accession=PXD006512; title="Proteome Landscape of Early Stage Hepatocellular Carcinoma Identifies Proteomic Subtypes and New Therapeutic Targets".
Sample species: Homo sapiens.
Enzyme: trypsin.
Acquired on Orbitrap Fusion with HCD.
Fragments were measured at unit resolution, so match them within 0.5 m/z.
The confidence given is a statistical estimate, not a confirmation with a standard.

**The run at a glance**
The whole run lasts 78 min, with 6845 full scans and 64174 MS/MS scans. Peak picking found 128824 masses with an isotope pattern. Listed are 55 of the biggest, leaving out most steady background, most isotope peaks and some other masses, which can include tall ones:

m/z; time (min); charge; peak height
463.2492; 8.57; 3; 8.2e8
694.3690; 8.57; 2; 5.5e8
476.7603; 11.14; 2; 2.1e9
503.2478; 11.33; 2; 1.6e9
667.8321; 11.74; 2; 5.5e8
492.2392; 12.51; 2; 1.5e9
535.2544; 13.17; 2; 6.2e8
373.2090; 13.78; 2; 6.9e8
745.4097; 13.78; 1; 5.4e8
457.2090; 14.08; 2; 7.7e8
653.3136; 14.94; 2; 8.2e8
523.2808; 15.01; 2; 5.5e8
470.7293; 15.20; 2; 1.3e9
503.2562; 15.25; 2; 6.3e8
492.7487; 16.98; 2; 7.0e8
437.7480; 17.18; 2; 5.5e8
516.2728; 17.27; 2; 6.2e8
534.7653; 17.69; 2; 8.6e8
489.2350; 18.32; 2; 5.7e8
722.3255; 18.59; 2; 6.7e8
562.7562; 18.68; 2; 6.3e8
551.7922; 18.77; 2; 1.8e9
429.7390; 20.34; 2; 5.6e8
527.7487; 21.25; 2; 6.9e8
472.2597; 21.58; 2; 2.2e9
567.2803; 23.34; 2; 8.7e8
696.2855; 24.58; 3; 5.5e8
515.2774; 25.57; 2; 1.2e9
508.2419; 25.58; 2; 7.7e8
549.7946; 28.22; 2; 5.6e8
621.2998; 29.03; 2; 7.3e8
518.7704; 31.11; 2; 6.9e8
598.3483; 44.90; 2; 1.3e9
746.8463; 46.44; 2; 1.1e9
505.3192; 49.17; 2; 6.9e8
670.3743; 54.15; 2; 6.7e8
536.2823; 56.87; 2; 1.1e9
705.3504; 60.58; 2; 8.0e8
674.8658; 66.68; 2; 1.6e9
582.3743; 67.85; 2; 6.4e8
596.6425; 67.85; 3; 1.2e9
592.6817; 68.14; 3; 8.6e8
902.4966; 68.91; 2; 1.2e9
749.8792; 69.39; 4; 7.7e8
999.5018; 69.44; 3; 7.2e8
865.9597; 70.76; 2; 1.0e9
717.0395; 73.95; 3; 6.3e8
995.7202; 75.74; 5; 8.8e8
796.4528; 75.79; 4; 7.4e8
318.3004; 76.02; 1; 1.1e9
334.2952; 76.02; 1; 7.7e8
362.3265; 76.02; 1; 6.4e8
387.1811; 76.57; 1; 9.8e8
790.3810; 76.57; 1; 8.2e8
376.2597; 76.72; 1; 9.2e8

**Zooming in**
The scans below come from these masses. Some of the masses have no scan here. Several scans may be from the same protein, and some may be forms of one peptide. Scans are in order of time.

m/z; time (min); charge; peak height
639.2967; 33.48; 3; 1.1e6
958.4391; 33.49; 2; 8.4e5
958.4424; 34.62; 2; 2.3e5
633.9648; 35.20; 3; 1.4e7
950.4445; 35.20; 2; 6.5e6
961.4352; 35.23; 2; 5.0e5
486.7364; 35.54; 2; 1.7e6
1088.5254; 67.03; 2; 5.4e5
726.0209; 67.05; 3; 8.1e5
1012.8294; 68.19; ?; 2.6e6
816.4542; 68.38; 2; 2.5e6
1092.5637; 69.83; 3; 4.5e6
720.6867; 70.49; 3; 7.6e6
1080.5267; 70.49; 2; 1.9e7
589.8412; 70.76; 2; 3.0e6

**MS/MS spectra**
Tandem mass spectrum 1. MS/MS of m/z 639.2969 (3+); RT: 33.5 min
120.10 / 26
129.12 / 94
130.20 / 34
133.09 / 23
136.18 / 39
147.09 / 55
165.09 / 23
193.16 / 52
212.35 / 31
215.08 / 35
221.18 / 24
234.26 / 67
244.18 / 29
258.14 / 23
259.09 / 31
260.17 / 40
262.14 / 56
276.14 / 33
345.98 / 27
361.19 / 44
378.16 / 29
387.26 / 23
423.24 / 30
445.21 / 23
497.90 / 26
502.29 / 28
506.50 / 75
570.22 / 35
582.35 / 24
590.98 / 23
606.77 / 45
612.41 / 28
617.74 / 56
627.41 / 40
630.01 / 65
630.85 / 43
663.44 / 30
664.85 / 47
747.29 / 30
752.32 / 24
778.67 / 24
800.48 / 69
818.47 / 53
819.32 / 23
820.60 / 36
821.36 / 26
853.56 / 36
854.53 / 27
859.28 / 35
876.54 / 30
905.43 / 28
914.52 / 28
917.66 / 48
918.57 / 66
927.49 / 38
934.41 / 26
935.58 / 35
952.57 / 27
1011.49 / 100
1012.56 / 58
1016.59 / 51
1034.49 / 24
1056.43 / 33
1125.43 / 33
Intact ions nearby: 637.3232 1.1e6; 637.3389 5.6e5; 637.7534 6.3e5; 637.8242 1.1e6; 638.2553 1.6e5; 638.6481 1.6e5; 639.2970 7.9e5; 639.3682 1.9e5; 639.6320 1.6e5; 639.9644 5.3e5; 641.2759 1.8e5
Proposed peptide: M[+15.9949]QEEEKNPNTEFYLK [99%]
From: Cytochrome P450 2A6 (CYP2A6, P11509) (or a close relative)
Peak labels:
120.10 / 26 = imm. F
129.12 / 94 = y1-H2O
130.20 / 34 = none
133.09 / 23 = none
136.18 / 39 = imm. Y
147.09 / 55 = y1
165.09 / 23 = none
193.16 / 52 = none
212.35 / 31 = y3++
215.08 / 35 = none
221.18 / 24 = none
234.26 / 67 = none
244.18 / 29 = none
258.14 / 23 = b2-H2O
259.09 / 31 = none
260.17 / 40 = y2
262.14 / 56 = none
276.14 / 33 = b2
345.98 / 27 = none
361.19 / 44 = none
378.16 / 29 = none
387.26 / 23 = b3-H2O or b6-H2O++
423.24 / 30 = y3
445.21 / 23 = none
497.90 / 26 = none
502.29 / 28 = none
506.50 / 75 = y8++
570.22 / 35 = y4
582.35 / 24 = none
590.98 / 23 = none
606.77 / 45 = none
612.41 / 28 = none
617.74 / 56 = none
627.41 / 40 = y10++
630.01 / 65 = none
630.85 / 43 = none
663.44 / 30 = none
664.85 / 47 = none
747.29 / 30 = b12++
752.32 / 24 = none
778.67 / 24 = none
800.48 / 69 = y6
818.47 / 53 = none
819.32 / 23 = none
820.60 / 36 = none
821.36 / 26 = none
853.56 / 36 = none
854.53 / 27 = none
859.28 / 35 = none
876.54 / 30 = none
905.43 / 28 = b7
914.52 / 28 = y7
917.66 / 48 = none
918.57 / 66 = none
927.49 / 38 = none
934.41 / 26 = none
935.58 / 35 = none
952.57 / 27 = none
1011.49 / 100 = y8
1012.56 / 58 = y8 isotope
1016.59 / 51 = none
1034.49 / 24 = none
1056.43 / 33 = none
1125.43 / 33 = y9

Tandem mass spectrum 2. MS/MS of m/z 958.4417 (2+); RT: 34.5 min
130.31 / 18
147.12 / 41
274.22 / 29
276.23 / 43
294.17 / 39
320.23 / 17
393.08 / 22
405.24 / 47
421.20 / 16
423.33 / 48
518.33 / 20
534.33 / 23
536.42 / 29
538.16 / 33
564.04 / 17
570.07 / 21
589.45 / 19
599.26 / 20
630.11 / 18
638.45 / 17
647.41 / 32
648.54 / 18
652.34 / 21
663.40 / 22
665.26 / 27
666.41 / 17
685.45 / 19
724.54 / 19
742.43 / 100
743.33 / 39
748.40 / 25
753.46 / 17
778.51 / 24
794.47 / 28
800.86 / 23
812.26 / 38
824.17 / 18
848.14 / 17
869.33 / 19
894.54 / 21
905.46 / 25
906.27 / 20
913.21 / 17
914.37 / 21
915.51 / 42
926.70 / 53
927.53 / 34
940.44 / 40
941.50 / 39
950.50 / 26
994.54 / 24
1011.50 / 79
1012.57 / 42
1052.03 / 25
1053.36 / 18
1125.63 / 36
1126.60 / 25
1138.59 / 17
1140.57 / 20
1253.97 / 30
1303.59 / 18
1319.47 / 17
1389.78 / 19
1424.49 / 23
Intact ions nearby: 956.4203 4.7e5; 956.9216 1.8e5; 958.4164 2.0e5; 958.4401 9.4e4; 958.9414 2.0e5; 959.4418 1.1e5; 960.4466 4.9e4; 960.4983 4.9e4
The same neutral mass as scan 1, at another charge. Recurring here: scan 1's b2, b7, y1, y3, y8 and y9.
Proposed peptide: M[+15.9949]QEEEKNPNTEFYLK [99%]
From: Cytochrome P450 2A6 (CYP2A6, P11509) (or a close relative)
Peak labels:
130.31 / 18 = none
147.12 / 41 = y1
274.22 / 29 = none
276.23 / 43 = b2
294.17 / 39 = none
320.23 / 17 = none
393.08 / 22 = none
405.24 / 47 = b3
421.20 / 16 = none
423.33 / 48 = y3
518.33 / 20 = none
534.33 / 23 = b4
536.42 / 29 = none
538.16 / 33 = none
564.04 / 17 = none
570.07 / 21 = none
589.45 / 19 = none
599.26 / 20 = none
630.11 / 18 = none
638.45 / 17 = none
647.41 / 32 = none
648.54 / 18 = none
652.34 / 21 = none
663.40 / 22 = b5
665.26 / 27 = none
666.41 / 17 = none
685.45 / 19 = none
724.54 / 19 = none
742.43 / 100 = none
743.33 / 39 = none
748.40 / 25 = none
753.46 / 17 = none
778.51 / 24 = none
794.47 / 28 = none
800.86 / 23 = none
812.26 / 38 = none
824.17 / 18 = none
848.14 / 17 = none
869.33 / 19 = none
894.54 / 21 = none
905.46 / 25 = b7
906.27 / 20 = none
913.21 / 17 = none
914.37 / 21 = none
915.51 / 42 = none
926.70 / 53 = none
927.53 / 34 = none
940.44 / 40 = none
941.50 / 39 = none
950.50 / 26 = none
994.54 / 24 = y8-NH3
1011.50 / 79 = y8
1012.57 / 42 = y8 isotope
1052.03 / 25 = none
1053.36 / 18 = none
1125.63 / 36 = y9
1126.60 / 25 = y9 isotope
1138.59 / 17 = none
1140.57 / 20 = none
1253.97 / 30 = none
1303.59 / 18 = none
1319.47 / 17 = none
1389.78 / 19 = none
1424.49 / 23 = none

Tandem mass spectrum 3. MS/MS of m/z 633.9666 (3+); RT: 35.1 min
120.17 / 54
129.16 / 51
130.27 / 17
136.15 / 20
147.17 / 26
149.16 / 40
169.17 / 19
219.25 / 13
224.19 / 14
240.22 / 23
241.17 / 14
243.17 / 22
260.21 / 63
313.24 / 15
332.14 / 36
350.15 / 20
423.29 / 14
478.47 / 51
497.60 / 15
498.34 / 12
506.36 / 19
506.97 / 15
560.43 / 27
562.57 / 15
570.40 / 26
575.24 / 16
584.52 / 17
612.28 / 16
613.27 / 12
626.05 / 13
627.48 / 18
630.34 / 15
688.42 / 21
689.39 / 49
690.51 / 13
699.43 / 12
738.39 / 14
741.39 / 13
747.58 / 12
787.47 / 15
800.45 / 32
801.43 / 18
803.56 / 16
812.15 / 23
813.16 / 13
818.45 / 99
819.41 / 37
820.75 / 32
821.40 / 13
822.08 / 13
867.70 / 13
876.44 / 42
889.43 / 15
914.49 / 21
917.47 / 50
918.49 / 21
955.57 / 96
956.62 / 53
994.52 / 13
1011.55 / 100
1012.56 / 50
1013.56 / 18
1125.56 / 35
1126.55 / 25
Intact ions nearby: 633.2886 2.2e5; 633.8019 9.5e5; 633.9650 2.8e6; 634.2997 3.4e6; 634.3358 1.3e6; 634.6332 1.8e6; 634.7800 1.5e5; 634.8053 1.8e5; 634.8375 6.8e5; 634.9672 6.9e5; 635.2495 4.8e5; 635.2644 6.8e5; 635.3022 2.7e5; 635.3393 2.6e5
Against scan 2, this peptide measures about 15.99 Da lighter. Recurring here: that scan's y1, y3, y8 and y9. Shifted by that mass: scan 2's b7 to 889.43.
Proposed peptide: MQEEEKNPNTEFYLK [99%]
From: Cytochrome P450 2A6 (CYP2A6, P11509) (or a close relative)
Peak labels:
120.17 / 54 = imm. F
129.16 / 51 = y1-H2O
130.27 / 17 = none
136.15 / 20 = imm. Y
147.17 / 26 = y1
149.16 / 40 = none
169.17 / 19 = none
219.25 / 13 = none
224.19 / 14 = none
240.22 / 23 = none
241.17 / 14 = none
243.17 / 22 = y2-NH3 or b2-NH3
260.21 / 63 = y2
313.24 / 15 = none
332.14 / 36 = none
350.15 / 20 = none
423.29 / 14 = y3
478.47 / 51 = none
497.60 / 15 = none
498.34 / 12 = none
506.36 / 19 = y8++
506.97 / 15 = none
560.43 / 27 = none
562.57 / 15 = none
570.40 / 26 = y4
575.24 / 16 = none
584.52 / 17 = none
612.28 / 16 = none
613.27 / 12 = none
626.05 / 13 = none
627.48 / 18 = y10++
630.34 / 15 = none
688.42 / 21 = none
689.39 / 49 = none
690.51 / 13 = none
699.43 / 12 = y5
738.39 / 14 = none
741.39 / 13 = none
747.58 / 12 = y12-H2O++
787.47 / 15 = none
800.45 / 32 = y6
801.43 / 18 = y6 isotope
803.56 / 16 = none
812.15 / 23 = none
813.16 / 13 = none
818.45 / 99 = none
819.41 / 37 = none
820.75 / 32 = b13++ or y13++
821.40 / 13 = none
822.08 / 13 = none
867.70 / 13 = none
876.44 / 42 = none
889.43 / 15 = b7
914.49 / 21 = y7
917.47 / 50 = none
918.49 / 21 = none
955.57 / 96 = none
956.62 / 53 = none
994.52 / 13 = y8-NH3
1011.55 / 100 = y8
1012.56 / 50 = y8 isotope
1013.56 / 18 = none
1125.56 / 35 = y9
1126.55 / 25 = y9 isotope

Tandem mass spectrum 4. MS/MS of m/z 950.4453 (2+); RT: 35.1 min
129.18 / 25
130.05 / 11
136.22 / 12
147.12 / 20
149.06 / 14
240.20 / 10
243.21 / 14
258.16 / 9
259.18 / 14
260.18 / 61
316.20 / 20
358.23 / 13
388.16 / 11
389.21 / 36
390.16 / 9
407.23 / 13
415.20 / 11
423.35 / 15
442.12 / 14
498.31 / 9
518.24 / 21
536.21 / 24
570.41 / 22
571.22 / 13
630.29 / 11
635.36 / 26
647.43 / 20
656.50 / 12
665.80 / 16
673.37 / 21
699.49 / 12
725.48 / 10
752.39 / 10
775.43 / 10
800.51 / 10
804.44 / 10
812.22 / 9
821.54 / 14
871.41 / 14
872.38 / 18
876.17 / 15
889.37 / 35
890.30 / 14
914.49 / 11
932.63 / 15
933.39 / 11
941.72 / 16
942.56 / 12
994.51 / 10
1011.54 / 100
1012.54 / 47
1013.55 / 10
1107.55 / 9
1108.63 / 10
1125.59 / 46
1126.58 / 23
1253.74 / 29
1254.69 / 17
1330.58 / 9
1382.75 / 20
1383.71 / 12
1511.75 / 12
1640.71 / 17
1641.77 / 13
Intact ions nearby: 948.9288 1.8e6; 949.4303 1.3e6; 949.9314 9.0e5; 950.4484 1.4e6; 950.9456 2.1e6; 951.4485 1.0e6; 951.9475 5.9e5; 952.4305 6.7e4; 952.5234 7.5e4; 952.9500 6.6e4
Same neutral mass as scan 3, at another charge and at about the same time. The peaks in common include that scan's y1, y3, y4, y5, y6, y7, y8 and y9.
Proposed peptide: MQEEEKNPNTEFYLK [99%]
From: Cytochrome P450 2A6 (CYP2A6, P11509) (or a close relative)
Peak labels:
129.18 / 25 = y1-H2O
130.05 / 11 = none
136.22 / 12 = imm. Y
147.12 / 20 = y1
149.06 / 14 = none
240.20 / 10 = none
243.21 / 14 = y2-NH3 or b2-NH3
258.16 / 9 = none
259.18 / 14 = none
260.18 / 61 = b2 or y2
316.20 / 20 = none
358.23 / 13 = none
388.16 / 11 = none
389.21 / 36 = b3
390.16 / 9 = b3 isotope
407.23 / 13 = none
415.20 / 11 = none
423.35 / 15 = y3
442.12 / 14 = none
498.31 / 9 = none
518.24 / 21 = b4
536.21 / 24 = none
570.41 / 22 = y4
571.22 / 13 = none
630.29 / 11 = b5-NH3
635.36 / 26 = none
647.43 / 20 = none
656.50 / 12 = none
665.80 / 16 = b11++
673.37 / 21 = none
699.49 / 12 = y5
725.48 / 10 = none
752.39 / 10 = none
775.43 / 10 = b6
800.51 / 10 = y6
804.44 / 10 = none
812.22 / 9 = none
821.54 / 14 = none
871.41 / 14 = b7-H2O
872.38 / 18 = b7-NH3
876.17 / 15 = none
889.37 / 35 = b7
890.30 / 14 = b7 isotope
914.49 / 11 = y7
932.63 / 15 = none
933.39 / 11 = none
941.72 / 16 = p-H2O++
942.56 / 12 = none
994.51 / 10 = y8-NH3
1011.54 / 100 = y8
1012.54 / 47 = y8 isotope
1013.55 / 10 = none
1107.55 / 9 = y9-H2O
1108.63 / 10 = none
1125.59 / 46 = y9
1126.58 / 23 = y9 isotope
1253.74 / 29 = y10
1254.69 / 17 = y10 isotope
1330.58 / 9 = b11
1382.75 / 20 = y11
1383.71 / 12 = y11 isotope
1511.75 / 12 = y12
1640.71 / 17 = b13
1641.77 / 13 = b13 isotope

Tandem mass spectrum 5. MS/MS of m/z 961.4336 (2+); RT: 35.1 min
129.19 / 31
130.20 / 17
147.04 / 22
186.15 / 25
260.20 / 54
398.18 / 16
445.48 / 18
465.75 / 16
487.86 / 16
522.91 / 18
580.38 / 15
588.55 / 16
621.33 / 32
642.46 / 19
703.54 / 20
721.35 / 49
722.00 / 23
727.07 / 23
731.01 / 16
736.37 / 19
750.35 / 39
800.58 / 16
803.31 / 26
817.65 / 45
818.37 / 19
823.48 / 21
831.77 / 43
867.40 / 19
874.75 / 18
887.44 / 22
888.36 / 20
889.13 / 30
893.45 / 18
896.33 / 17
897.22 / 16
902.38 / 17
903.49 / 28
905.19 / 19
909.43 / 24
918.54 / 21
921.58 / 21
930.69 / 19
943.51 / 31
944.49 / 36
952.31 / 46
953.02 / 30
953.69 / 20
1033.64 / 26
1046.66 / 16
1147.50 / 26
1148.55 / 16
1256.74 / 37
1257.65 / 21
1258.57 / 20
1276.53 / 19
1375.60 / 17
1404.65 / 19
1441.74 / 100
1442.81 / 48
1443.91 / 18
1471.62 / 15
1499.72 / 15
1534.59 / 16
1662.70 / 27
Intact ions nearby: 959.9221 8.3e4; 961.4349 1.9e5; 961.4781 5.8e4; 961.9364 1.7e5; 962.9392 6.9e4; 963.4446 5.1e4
Relative to scan 3, the neutral mass is about 21.97 Da heavier. Recurring here: that scan's y1. Shifted by that mass: scan 3's y5 to 721.35, y8 to 1033.64, y9 to 1147.50.
Proposed peptide: MQEEEKNPNTEFYLK + a sodium ion in place of a proton (+21.982 Da) (site open) [90%]
From: Cytochrome P450 2A6 (CYP2A6, P11509) (or a close relative)
Peak labels:
129.19 / 31 = y1-H2O
130.20 / 17 = none
147.04 / 22 = y1
186.15 / 25 = none
260.20 / 54 = y2 or b2
398.18 / 16 = none
445.48 / 18 = b7++
465.75 / 16 = none
487.86 / 16 = none
522.91 / 18 = none
580.38 / 15 = none
588.55 / 16 = none
621.33 / 32 = none
642.46 / 19 = none
703.54 / 20 = none
721.35 / 49 = y5
722.00 / 23 = none
727.07 / 23 = none
731.01 / 16 = none
736.37 / 19 = none
750.35 / 39 = b12++
800.58 / 16 = none
803.31 / 26 = none
817.65 / 45 = none
818.37 / 19 = none
823.48 / 21 = none
831.77 / 43 = y13++ or b13++
867.40 / 19 = none
874.75 / 18 = none
887.44 / 22 = none
888.36 / 20 = none
889.13 / 30 = none
893.45 / 18 = none
896.33 / 17 = none
897.22 / 16 = none
902.38 / 17 = none
903.49 / 28 = none
905.19 / 19 = none
909.43 / 24 = none
918.54 / 21 = none
921.58 / 21 = none
930.69 / 19 = none
943.51 / 31 = none
944.49 / 36 = none
952.31 / 46 = p-H2O++
953.02 / 30 = none
953.69 / 20 = none
1033.64 / 26 = y8
1046.66 / 16 = none
1147.50 / 26 = y9
1148.55 / 16 = y9 isotope
1256.74 / 37 = none
1257.65 / 21 = none
1258.57 / 20 = none
1276.53 / 19 = none
1375.60 / 17 = none
1404.65 / 19 = y11
1441.74 / 100 = none
1442.81 / 48 = none
1443.91 / 18 = none
1471.62 / 15 = a12
1499.72 / 15 = b12
1534.59 / 16 = none
1662.70 / 27 = b13 or y13

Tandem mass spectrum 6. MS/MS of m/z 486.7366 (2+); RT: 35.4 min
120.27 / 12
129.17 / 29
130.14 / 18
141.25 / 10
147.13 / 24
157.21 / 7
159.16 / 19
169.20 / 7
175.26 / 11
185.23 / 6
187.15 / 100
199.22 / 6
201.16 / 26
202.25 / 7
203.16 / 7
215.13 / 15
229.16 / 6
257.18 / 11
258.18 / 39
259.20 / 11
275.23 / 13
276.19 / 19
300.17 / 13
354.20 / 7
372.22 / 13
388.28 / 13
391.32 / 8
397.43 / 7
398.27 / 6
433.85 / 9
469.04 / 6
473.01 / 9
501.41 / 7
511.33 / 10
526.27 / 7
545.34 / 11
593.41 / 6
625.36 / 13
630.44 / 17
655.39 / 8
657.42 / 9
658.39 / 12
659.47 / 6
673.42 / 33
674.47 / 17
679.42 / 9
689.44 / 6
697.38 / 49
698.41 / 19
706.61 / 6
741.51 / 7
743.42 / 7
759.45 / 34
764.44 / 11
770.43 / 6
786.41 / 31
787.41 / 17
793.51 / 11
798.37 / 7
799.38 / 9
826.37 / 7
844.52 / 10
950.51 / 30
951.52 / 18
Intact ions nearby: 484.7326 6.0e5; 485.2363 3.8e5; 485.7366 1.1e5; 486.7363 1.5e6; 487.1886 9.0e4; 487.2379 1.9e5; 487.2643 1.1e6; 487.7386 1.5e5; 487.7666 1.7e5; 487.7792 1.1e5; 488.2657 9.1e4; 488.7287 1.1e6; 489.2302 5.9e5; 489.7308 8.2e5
Proposed peptide: GEIFLDEK with a sodium ion in place of a proton (+21.982 Da); the site is not settled [90%]
From: Peroxiredoxin-like 2A (PRXL2A, Q9BRX8)
Peak labels:
120.27 / 12 = none
129.17 / 29 = y1-H2O
130.14 / 18 = none
141.25 / 10 = none
147.13 / 24 = y1
157.21 / 7 = none
159.16 / 19 = a2
169.20 / 7 = b2-H2O
175.26 / 11 = none
185.23 / 6 = none
187.15 / 100 = b2
199.22 / 6 = none
201.16 / 26 = none
202.25 / 7 = none
203.16 / 7 = none
215.13 / 15 = none
229.16 / 6 = none
257.18 / 11 = none
258.18 / 39 = y2-H2O
259.20 / 11 = none
275.23 / 13 = none
276.19 / 19 = y2
300.17 / 13 = b3
354.20 / 7 = none
372.22 / 13 = none
388.28 / 13 = none
391.32 / 8 = none
397.43 / 7 = none
398.27 / 6 = none
433.85 / 9 = none
469.04 / 6 = none
473.01 / 9 = none
501.41 / 7 = none
511.33 / 10 = none
526.27 / 7 = y4
545.34 / 11 = none
593.41 / 6 = none
625.36 / 13 = none
630.44 / 17 = none
655.39 / 8 = y5-H2O
657.42 / 9 = none
658.39 / 12 = none
659.47 / 6 = none
673.42 / 33 = y5
674.47 / 17 = y5 isotope
679.42 / 9 = b6-H2O
689.44 / 6 = none
697.38 / 49 = b6
698.41 / 19 = b6 isotope
706.61 / 6 = none
741.51 / 7 = none
743.42 / 7 = none
759.45 / 34 = none
764.44 / 11 = none
770.43 / 6 = none
786.41 / 31 = y6
787.41 / 17 = y6 isotope
793.51 / 11 = none
798.37 / 7 = a7
799.38 / 9 = none
826.37 / 7 = b7
844.52 / 10 = none
950.51 / 30 = none
951.52 / 18 = none

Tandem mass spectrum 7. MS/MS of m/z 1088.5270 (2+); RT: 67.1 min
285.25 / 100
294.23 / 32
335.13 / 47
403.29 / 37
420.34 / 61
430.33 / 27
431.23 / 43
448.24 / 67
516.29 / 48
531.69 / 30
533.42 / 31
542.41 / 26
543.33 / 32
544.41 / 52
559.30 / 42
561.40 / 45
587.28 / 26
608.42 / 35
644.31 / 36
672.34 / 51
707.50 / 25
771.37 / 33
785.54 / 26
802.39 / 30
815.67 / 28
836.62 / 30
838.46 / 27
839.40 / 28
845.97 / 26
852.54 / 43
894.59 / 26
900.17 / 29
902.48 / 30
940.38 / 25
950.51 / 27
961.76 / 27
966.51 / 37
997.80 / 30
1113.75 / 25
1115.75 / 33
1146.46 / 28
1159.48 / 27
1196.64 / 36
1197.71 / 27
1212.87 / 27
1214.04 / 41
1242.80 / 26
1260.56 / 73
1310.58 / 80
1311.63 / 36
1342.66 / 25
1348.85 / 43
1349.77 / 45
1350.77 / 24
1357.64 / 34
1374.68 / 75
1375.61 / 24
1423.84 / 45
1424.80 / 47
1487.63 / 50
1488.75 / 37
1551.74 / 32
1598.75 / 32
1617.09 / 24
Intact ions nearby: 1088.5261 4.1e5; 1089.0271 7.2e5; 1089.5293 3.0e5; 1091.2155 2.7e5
Proposed peptide: IGNYLQLNTEQMYNSLM[+15.9949]K [99%]
From: Cytochrome P450 2A6 (CYP2A6, P11509) (or a close relative)
Peak labels:
285.25 / 100 = b3
294.23 / 32 = y2
335.13 / 47 = none
403.29 / 37 = none
420.34 / 61 = none
430.33 / 27 = b4-H2O
431.23 / 43 = b4-NH3
448.24 / 67 = b4
516.29 / 48 = none
531.69 / 30 = none
533.42 / 31 = none
542.41 / 26 = none
543.33 / 32 = b5-H2O
544.41 / 52 = b5-NH3
559.30 / 42 = none
561.40 / 45 = b5
587.28 / 26 = none
608.42 / 35 = y5
644.31 / 36 = none
672.34 / 51 = b6-NH3
707.50 / 25 = none
771.37 / 33 = y6
785.54 / 26 = b7-NH3
802.39 / 30 = b7
815.67 / 28 = none
836.62 / 30 = none
838.46 / 27 = none
839.40 / 28 = none
845.97 / 26 = none
852.54 / 43 = none
894.59 / 26 = none
900.17 / 29 = none
902.48 / 30 = y7
940.38 / 25 = none
950.51 / 27 = none
961.76 / 27 = none
966.51 / 37 = none
997.80 / 30 = none
1113.75 / 25 = none
1115.75 / 33 = none
1146.46 / 28 = none
1159.48 / 27 = y9
1196.64 / 36 = none
1197.71 / 27 = none
1212.87 / 27 = none
1214.04 / 41 = none
1242.80 / 26 = none
1260.56 / 73 = y10
1310.58 / 80 = none
1311.63 / 36 = none
1342.66 / 25 = none
1348.85 / 43 = none
1349.77 / 45 = none
1350.77 / 24 = none
1357.64 / 34 = none
1374.68 / 75 = y11
1375.61 / 24 = y11 isotope
1423.84 / 45 = none
1424.80 / 47 = none
1487.63 / 50 = y12
1488.75 / 37 = y12 isotope
1551.74 / 32 = none
1598.75 / 32 = none
1617.09 / 24 = none

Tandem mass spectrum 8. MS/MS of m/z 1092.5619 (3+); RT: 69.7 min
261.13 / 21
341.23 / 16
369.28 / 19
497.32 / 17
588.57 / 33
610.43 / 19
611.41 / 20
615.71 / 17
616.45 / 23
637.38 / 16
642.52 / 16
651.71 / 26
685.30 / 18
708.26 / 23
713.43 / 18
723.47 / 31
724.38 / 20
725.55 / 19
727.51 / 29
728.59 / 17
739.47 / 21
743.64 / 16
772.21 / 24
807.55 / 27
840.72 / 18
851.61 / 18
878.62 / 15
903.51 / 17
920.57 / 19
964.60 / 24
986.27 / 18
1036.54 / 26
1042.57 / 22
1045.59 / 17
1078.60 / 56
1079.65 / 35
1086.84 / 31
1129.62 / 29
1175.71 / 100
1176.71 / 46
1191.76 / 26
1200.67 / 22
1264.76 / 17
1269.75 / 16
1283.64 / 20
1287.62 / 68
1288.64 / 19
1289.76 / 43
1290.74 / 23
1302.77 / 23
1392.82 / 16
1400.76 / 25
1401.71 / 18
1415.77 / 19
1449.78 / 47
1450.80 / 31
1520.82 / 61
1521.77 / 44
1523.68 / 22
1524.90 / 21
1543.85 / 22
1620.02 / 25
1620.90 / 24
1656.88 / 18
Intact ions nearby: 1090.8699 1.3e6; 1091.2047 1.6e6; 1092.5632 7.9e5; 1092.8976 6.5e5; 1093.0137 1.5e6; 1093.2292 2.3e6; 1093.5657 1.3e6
Proposed peptide: KLVN[+0.9840]SVAGC[+57.0215]ADDALAGLVAC[+57.0215]NPNLQLLQGHR [95%]
From: Triokinase/FMN cyclase (TKFC, Q3LXA3)
Peak labels:
261.13 / 21 = none
341.23 / 16 = b3
369.28 / 19 = y3
497.32 / 17 = y4
588.57 / 33 = y10++
610.43 / 19 = y5
611.41 / 20 = none
615.71 / 17 = none
616.45 / 23 = b12++
637.38 / 16 = none
642.52 / 16 = b6
651.71 / 26 = none
685.30 / 18 = none
708.26 / 23 = none
713.43 / 18 = b7
723.47 / 31 = y6
724.38 / 20 = none
725.55 / 19 = none
727.51 / 29 = none
728.59 / 17 = none
739.47 / 21 = none
743.64 / 16 = none
772.21 / 24 = none
807.55 / 27 = none
840.72 / 18 = none
851.61 / 18 = y7
878.62 / 15 = b18++
903.51 / 17 = none
920.57 / 19 = none
964.60 / 24 = y8
986.27 / 18 = none
1036.54 / 26 = none
1042.57 / 22 = none
1045.59 / 17 = none
1078.60 / 56 = y9
1079.65 / 35 = y9 isotope
1086.84 / 31 = p-H2O+++
1129.62 / 29 = none
1175.71 / 100 = y10
1176.71 / 46 = y10 isotope
1191.76 / 26 = none
1200.67 / 22 = none
1264.76 / 17 = none
1269.75 / 16 = none
1283.64 / 20 = none
1287.62 / 68 = none
1288.64 / 19 = none
1289.76 / 43 = y11
1290.74 / 23 = y11 isotope
1302.77 / 23 = b13
1392.82 / 16 = none
1400.76 / 25 = none
1401.71 / 18 = none
1415.77 / 19 = b14
1449.78 / 47 = y12
1450.80 / 31 = y12 isotope
1520.82 / 61 = y13
1521.77 / 44 = y13 isotope
1523.68 / 22 = none
1524.90 / 21 = none
1543.85 / 22 = b16
1620.02 / 25 = y14
1620.90 / 24 = y14 isotope
1656.88 / 18 = b17

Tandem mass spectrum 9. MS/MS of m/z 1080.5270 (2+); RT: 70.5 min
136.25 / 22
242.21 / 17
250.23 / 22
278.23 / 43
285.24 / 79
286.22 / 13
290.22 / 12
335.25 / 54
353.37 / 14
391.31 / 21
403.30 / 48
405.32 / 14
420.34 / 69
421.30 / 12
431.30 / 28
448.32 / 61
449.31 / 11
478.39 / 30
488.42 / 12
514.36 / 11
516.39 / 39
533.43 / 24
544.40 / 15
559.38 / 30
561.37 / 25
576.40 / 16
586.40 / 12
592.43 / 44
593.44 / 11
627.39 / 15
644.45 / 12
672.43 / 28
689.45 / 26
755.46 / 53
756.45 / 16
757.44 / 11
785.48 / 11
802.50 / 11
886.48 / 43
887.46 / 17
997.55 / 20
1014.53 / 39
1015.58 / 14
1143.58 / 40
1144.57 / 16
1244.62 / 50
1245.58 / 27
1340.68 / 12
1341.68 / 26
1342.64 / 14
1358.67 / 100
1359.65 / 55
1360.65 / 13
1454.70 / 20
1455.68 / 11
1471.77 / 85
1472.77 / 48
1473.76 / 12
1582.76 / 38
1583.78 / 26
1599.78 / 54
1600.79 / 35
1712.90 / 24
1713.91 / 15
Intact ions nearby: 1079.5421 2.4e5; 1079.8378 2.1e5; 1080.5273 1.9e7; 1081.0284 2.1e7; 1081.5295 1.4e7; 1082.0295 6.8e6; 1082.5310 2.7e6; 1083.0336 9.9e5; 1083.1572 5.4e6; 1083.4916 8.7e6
Compared with scan 7, this peptide measures about 16.00 Da lighter. Recurring here: scan 7's b3, b4, b5 and b7. Shifted by that mass: scan 7's y2 to 278.23, y5 to 592.43, y6 to 755.46, y7 to 886.48, y9 to 1143.58.
Proposed peptide: IGNYLQLNTEQMYNSLMK [99%]
From: Cytochrome P450 2A6 (CYP2A6, P11509) (or a close relative)
Peak labels:
136.25 / 22 = imm. Y
242.21 / 17 = none
250.23 / 22 = none
278.23 / 43 = y2
285.24 / 79 = b3
286.22 / 13 = none
290.22 / 12 = none
335.25 / 54 = none
353.37 / 14 = none
391.31 / 21 = y3
403.30 / 48 = none
405.32 / 14 = none
420.34 / 69 = a4
421.30 / 12 = none
431.30 / 28 = b4-NH3
448.32 / 61 = b4
449.31 / 11 = b4 isotope
478.39 / 30 = y4
488.42 / 12 = none
514.36 / 11 = none
516.39 / 39 = none
533.43 / 24 = a5
544.40 / 15 = b5-NH3
559.38 / 30 = none
561.37 / 25 = b5
576.40 / 16 = none
586.40 / 12 = none
592.43 / 44 = y5
593.44 / 11 = y5 isotope
627.39 / 15 = none
644.45 / 12 = none
672.43 / 28 = b6-NH3
689.45 / 26 = b6
755.46 / 53 = y6
756.45 / 16 = y6 isotope
757.44 / 11 = none
785.48 / 11 = b7-NH3
802.50 / 11 = b7
886.48 / 43 = y7
887.46 / 17 = y7 isotope
997.55 / 20 = y8-NH3
1014.53 / 39 = y8
1015.58 / 14 = y8 isotope
1143.58 / 40 = y9
1144.57 / 16 = y9 isotope
1244.62 / 50 = y10
1245.58 / 27 = y10 isotope
1340.68 / 12 = y11-H2O
1341.68 / 26 = y11-NH3
1342.64 / 14 = y11-NH3 isotope
1358.67 / 100 = y11
1359.65 / 55 = y11 isotope
1360.65 / 13 = none
1454.70 / 20 = y12-NH3
1455.68 / 11 = y12-NH3 isotope
1471.77 / 85 = y12
1472.77 / 48 = y12 isotope
1473.76 / 12 = none
1582.76 / 38 = y13-NH3
1583.78 / 26 = y13-NH3 isotope
1599.78 / 54 = y13
1600.79 / 35 = y13 isotope
1712.90 / 24 = y14
1713.91 / 15 = y14 isotope

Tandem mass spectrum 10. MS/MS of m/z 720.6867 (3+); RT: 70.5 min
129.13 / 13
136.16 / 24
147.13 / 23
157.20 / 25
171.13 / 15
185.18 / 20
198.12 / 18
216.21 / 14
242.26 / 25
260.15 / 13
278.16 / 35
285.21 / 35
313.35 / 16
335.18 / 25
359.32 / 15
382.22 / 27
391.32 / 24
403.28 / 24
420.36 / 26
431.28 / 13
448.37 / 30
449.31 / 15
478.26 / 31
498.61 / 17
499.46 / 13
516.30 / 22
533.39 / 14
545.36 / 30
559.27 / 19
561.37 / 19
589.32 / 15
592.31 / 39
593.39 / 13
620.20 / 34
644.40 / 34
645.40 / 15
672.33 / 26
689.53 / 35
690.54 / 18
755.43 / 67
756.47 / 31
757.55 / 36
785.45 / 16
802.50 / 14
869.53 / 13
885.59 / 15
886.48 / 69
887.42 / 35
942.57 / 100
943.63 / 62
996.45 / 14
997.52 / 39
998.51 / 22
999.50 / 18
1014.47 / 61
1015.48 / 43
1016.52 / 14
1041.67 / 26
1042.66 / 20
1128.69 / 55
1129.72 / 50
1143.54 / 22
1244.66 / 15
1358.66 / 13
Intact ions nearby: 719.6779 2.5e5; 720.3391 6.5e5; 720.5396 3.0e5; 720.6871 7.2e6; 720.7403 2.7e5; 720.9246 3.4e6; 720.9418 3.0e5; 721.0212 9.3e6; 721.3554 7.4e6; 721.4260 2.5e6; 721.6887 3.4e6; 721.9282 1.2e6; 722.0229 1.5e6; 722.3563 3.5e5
Same neutral mass as scan 9, at another charge and at about the same time. The peaks in common include that scan's y4, y5, y6, y7, y8, y9, y10 and y11.
Proposed peptide: IGNYLQLNTEQMYNSLMK [99%]
From: Cytochrome P450 2A6 (CYP2A6, P11509) (or a close relative)
Peak labels:
129.13 / 13 = y1-H2O
136.16 / 24 = imm. Y
147.13 / 23 = y1
157.20 / 25 = none
171.13 / 15 = b2
185.18 / 20 = none
198.12 / 18 = none
216.21 / 14 = none
242.26 / 25 = none
260.15 / 13 = y2-H2O
278.16 / 35 = y2
285.21 / 35 = b3
313.35 / 16 = none
335.18 / 25 = none
359.32 / 15 = none
382.22 / 27 = none
391.32 / 24 = y3
403.28 / 24 = none
420.36 / 26 = a4
431.28 / 13 = b4-NH3
448.37 / 30 = b4
449.31 / 15 = none
478.26 / 31 = y4
498.61 / 17 = none
499.46 / 13 = none
516.30 / 22 = none
533.39 / 14 = a5
545.36 / 30 = none
559.27 / 19 = none
561.37 / 19 = b5
589.32 / 15 = none
592.31 / 39 = y5
593.39 / 13 = y5 isotope
620.20 / 34 = none
644.40 / 34 = none
645.40 / 15 = none
672.33 / 26 = b6-NH3
689.53 / 35 = b6
690.54 / 18 = b6 isotope
755.43 / 67 = y6
756.47 / 31 = y6 isotope
757.55 / 36 = none
785.45 / 16 = none
802.50 / 14 = b7
869.53 / 13 = y7-NH3
885.59 / 15 = b15++
886.48 / 69 = y7
887.42 / 35 = y7 isotope
942.57 / 100 = none
943.63 / 62 = none
996.45 / 14 = y8-H2O
997.52 / 39 = none
998.51 / 22 = none
999.50 / 18 = none
1014.47 / 61 = y8
1015.48 / 43 = y8 isotope
1016.52 / 14 = none
1041.67 / 26 = none
1042.66 / 20 = none
1128.69 / 55 = none
1129.72 / 50 = none
1143.54 / 22 = y9
1244.66 / 15 = y10
1358.66 / 13 = y11

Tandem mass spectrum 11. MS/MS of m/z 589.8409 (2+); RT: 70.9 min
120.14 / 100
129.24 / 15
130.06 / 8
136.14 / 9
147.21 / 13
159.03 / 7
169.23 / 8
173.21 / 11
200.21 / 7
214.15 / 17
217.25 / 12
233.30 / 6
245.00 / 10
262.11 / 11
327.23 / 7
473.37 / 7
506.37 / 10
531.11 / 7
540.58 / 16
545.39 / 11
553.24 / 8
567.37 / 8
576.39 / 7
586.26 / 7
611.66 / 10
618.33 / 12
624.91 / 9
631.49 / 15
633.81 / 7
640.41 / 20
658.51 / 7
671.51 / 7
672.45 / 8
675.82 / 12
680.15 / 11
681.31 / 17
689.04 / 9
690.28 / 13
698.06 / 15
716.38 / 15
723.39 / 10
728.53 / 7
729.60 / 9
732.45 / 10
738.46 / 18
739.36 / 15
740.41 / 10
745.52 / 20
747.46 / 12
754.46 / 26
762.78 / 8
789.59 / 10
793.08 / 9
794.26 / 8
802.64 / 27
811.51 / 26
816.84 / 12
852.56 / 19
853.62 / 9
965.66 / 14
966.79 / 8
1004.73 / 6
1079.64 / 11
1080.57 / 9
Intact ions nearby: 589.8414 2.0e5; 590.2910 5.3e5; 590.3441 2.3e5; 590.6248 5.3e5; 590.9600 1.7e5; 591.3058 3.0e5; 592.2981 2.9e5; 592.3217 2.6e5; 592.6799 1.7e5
Proposed peptide: VNLLSVLEAAK with a sodium ion in place of a proton (+21.982 Da) (unlocalised) [40%]
From: Peroxiredoxin-like 2A (PRXL2A, Q9BRX8), if the peptide is right
Peak labels:
120.14 / 100 = none
129.24 / 15 = y1-H2O
130.06 / 8 = none
136.14 / 9 = none
147.21 / 13 = y1
159.03 / 7 = none
169.23 / 8 = none
173.21 / 11 = none
200.21 / 7 = y2-H2O
214.15 / 17 = b2
217.25 / 12 = none
233.30 / 6 = none
245.00 / 10 = none
262.11 / 11 = none
327.23 / 7 = b3
473.37 / 7 = none
506.37 / 10 = none
531.11 / 7 = none
540.58 / 16 = y10++
545.39 / 11 = none
553.24 / 8 = y5
567.37 / 8 = none
576.39 / 7 = none
586.26 / 7 = none
611.66 / 10 = none
618.33 / 12 = none
624.91 / 9 = none
631.49 / 15 = none
633.81 / 7 = none
640.41 / 20 = none
658.51 / 7 = none
671.51 / 7 = none
672.45 / 8 = none
675.82 / 12 = none
680.15 / 11 = none
681.31 / 17 = none
689.04 / 9 = none
690.28 / 13 = none
698.06 / 15 = none
716.38 / 15 = none
723.39 / 10 = none
728.53 / 7 = none
729.60 / 9 = none
732.45 / 10 = none
738.46 / 18 = none
739.36 / 15 = none
740.41 / 10 = none
745.52 / 20 = none
747.46 / 12 = none
754.46 / 26 = none
762.78 / 8 = none
789.59 / 10 = none
793.08 / 9 = none
794.26 / 8 = none
802.64 / 27 = none
811.51 / 26 = none
816.84 / 12 = none
852.56 / 19 = y8
853.62 / 9 = y8 isotope
965.66 / 14 = y9
966.79 / 8 = y9 isotope
1004.73 / 6 = a10
1079.64 / 11 = y10
1080.57 / 9 = y10 isotope

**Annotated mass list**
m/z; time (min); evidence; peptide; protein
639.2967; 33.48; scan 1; M[+15.9949]QEEEKNPNTEFYLK; CYP2A6 (or a close relative)
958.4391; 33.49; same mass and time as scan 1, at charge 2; M[+15.9949]QEEEKNPNTEFYLK; CYP2A6 (or a close relative)
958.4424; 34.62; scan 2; M[+15.9949]QEEEKNPNTEFYLK; CYP2A6 (or a close relative)
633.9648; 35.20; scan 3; MQEEEKNPNTEFYLK; CYP2A6 (or a close relative)
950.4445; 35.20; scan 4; MQEEEKNPNTEFYLK; CYP2A6 (or a close relative)
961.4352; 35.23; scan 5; MQEEEKNPNTEFYLK with a sodium ion in place of a proton (+21.982 Da); the site is not settled; CYP2A6 (or a close relative)
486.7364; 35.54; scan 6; GEIFLDEK and a sodium ion in place of a proton (+21.982 Da), position not fixed by the fragments; PRXL2A
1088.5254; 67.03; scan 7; IGNYLQLNTEQMYNSLM[+15.9949]K; CYP2A6 (or a close relative)
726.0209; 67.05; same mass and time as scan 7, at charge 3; IGNYLQLNTEQMYNSLM[+15.9949]K; CYP2A6 (or a close relative)
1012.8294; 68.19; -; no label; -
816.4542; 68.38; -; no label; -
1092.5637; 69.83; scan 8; KLVN[+0.9840]SVAGC[+57.0215]ADDALAGLVAC[+57.0215]NPNLQLLQGHR; TKFC
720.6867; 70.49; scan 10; IGNYLQLNTEQMYNSLMK; CYP2A6 (or a close relative)
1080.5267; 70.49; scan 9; IGNYLQLNTEQMYNSLMK; CYP2A6 (or a close relative)
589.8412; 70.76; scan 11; VNLLSVLEAAK plus a sodium ion in place of a proton (+21.982 Da), site not determined (only a guess); PRXL2A, if the peptide is right

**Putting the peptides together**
- Scans 1, 2, 3, 4, 5, 7, 9 and 10: 2 peptides of Cytochrome P450 2A6 (CYP2A6, P11509). These scans cover residues 43-60 and 275-289 of its 494 residues. Each could also come from a close relative.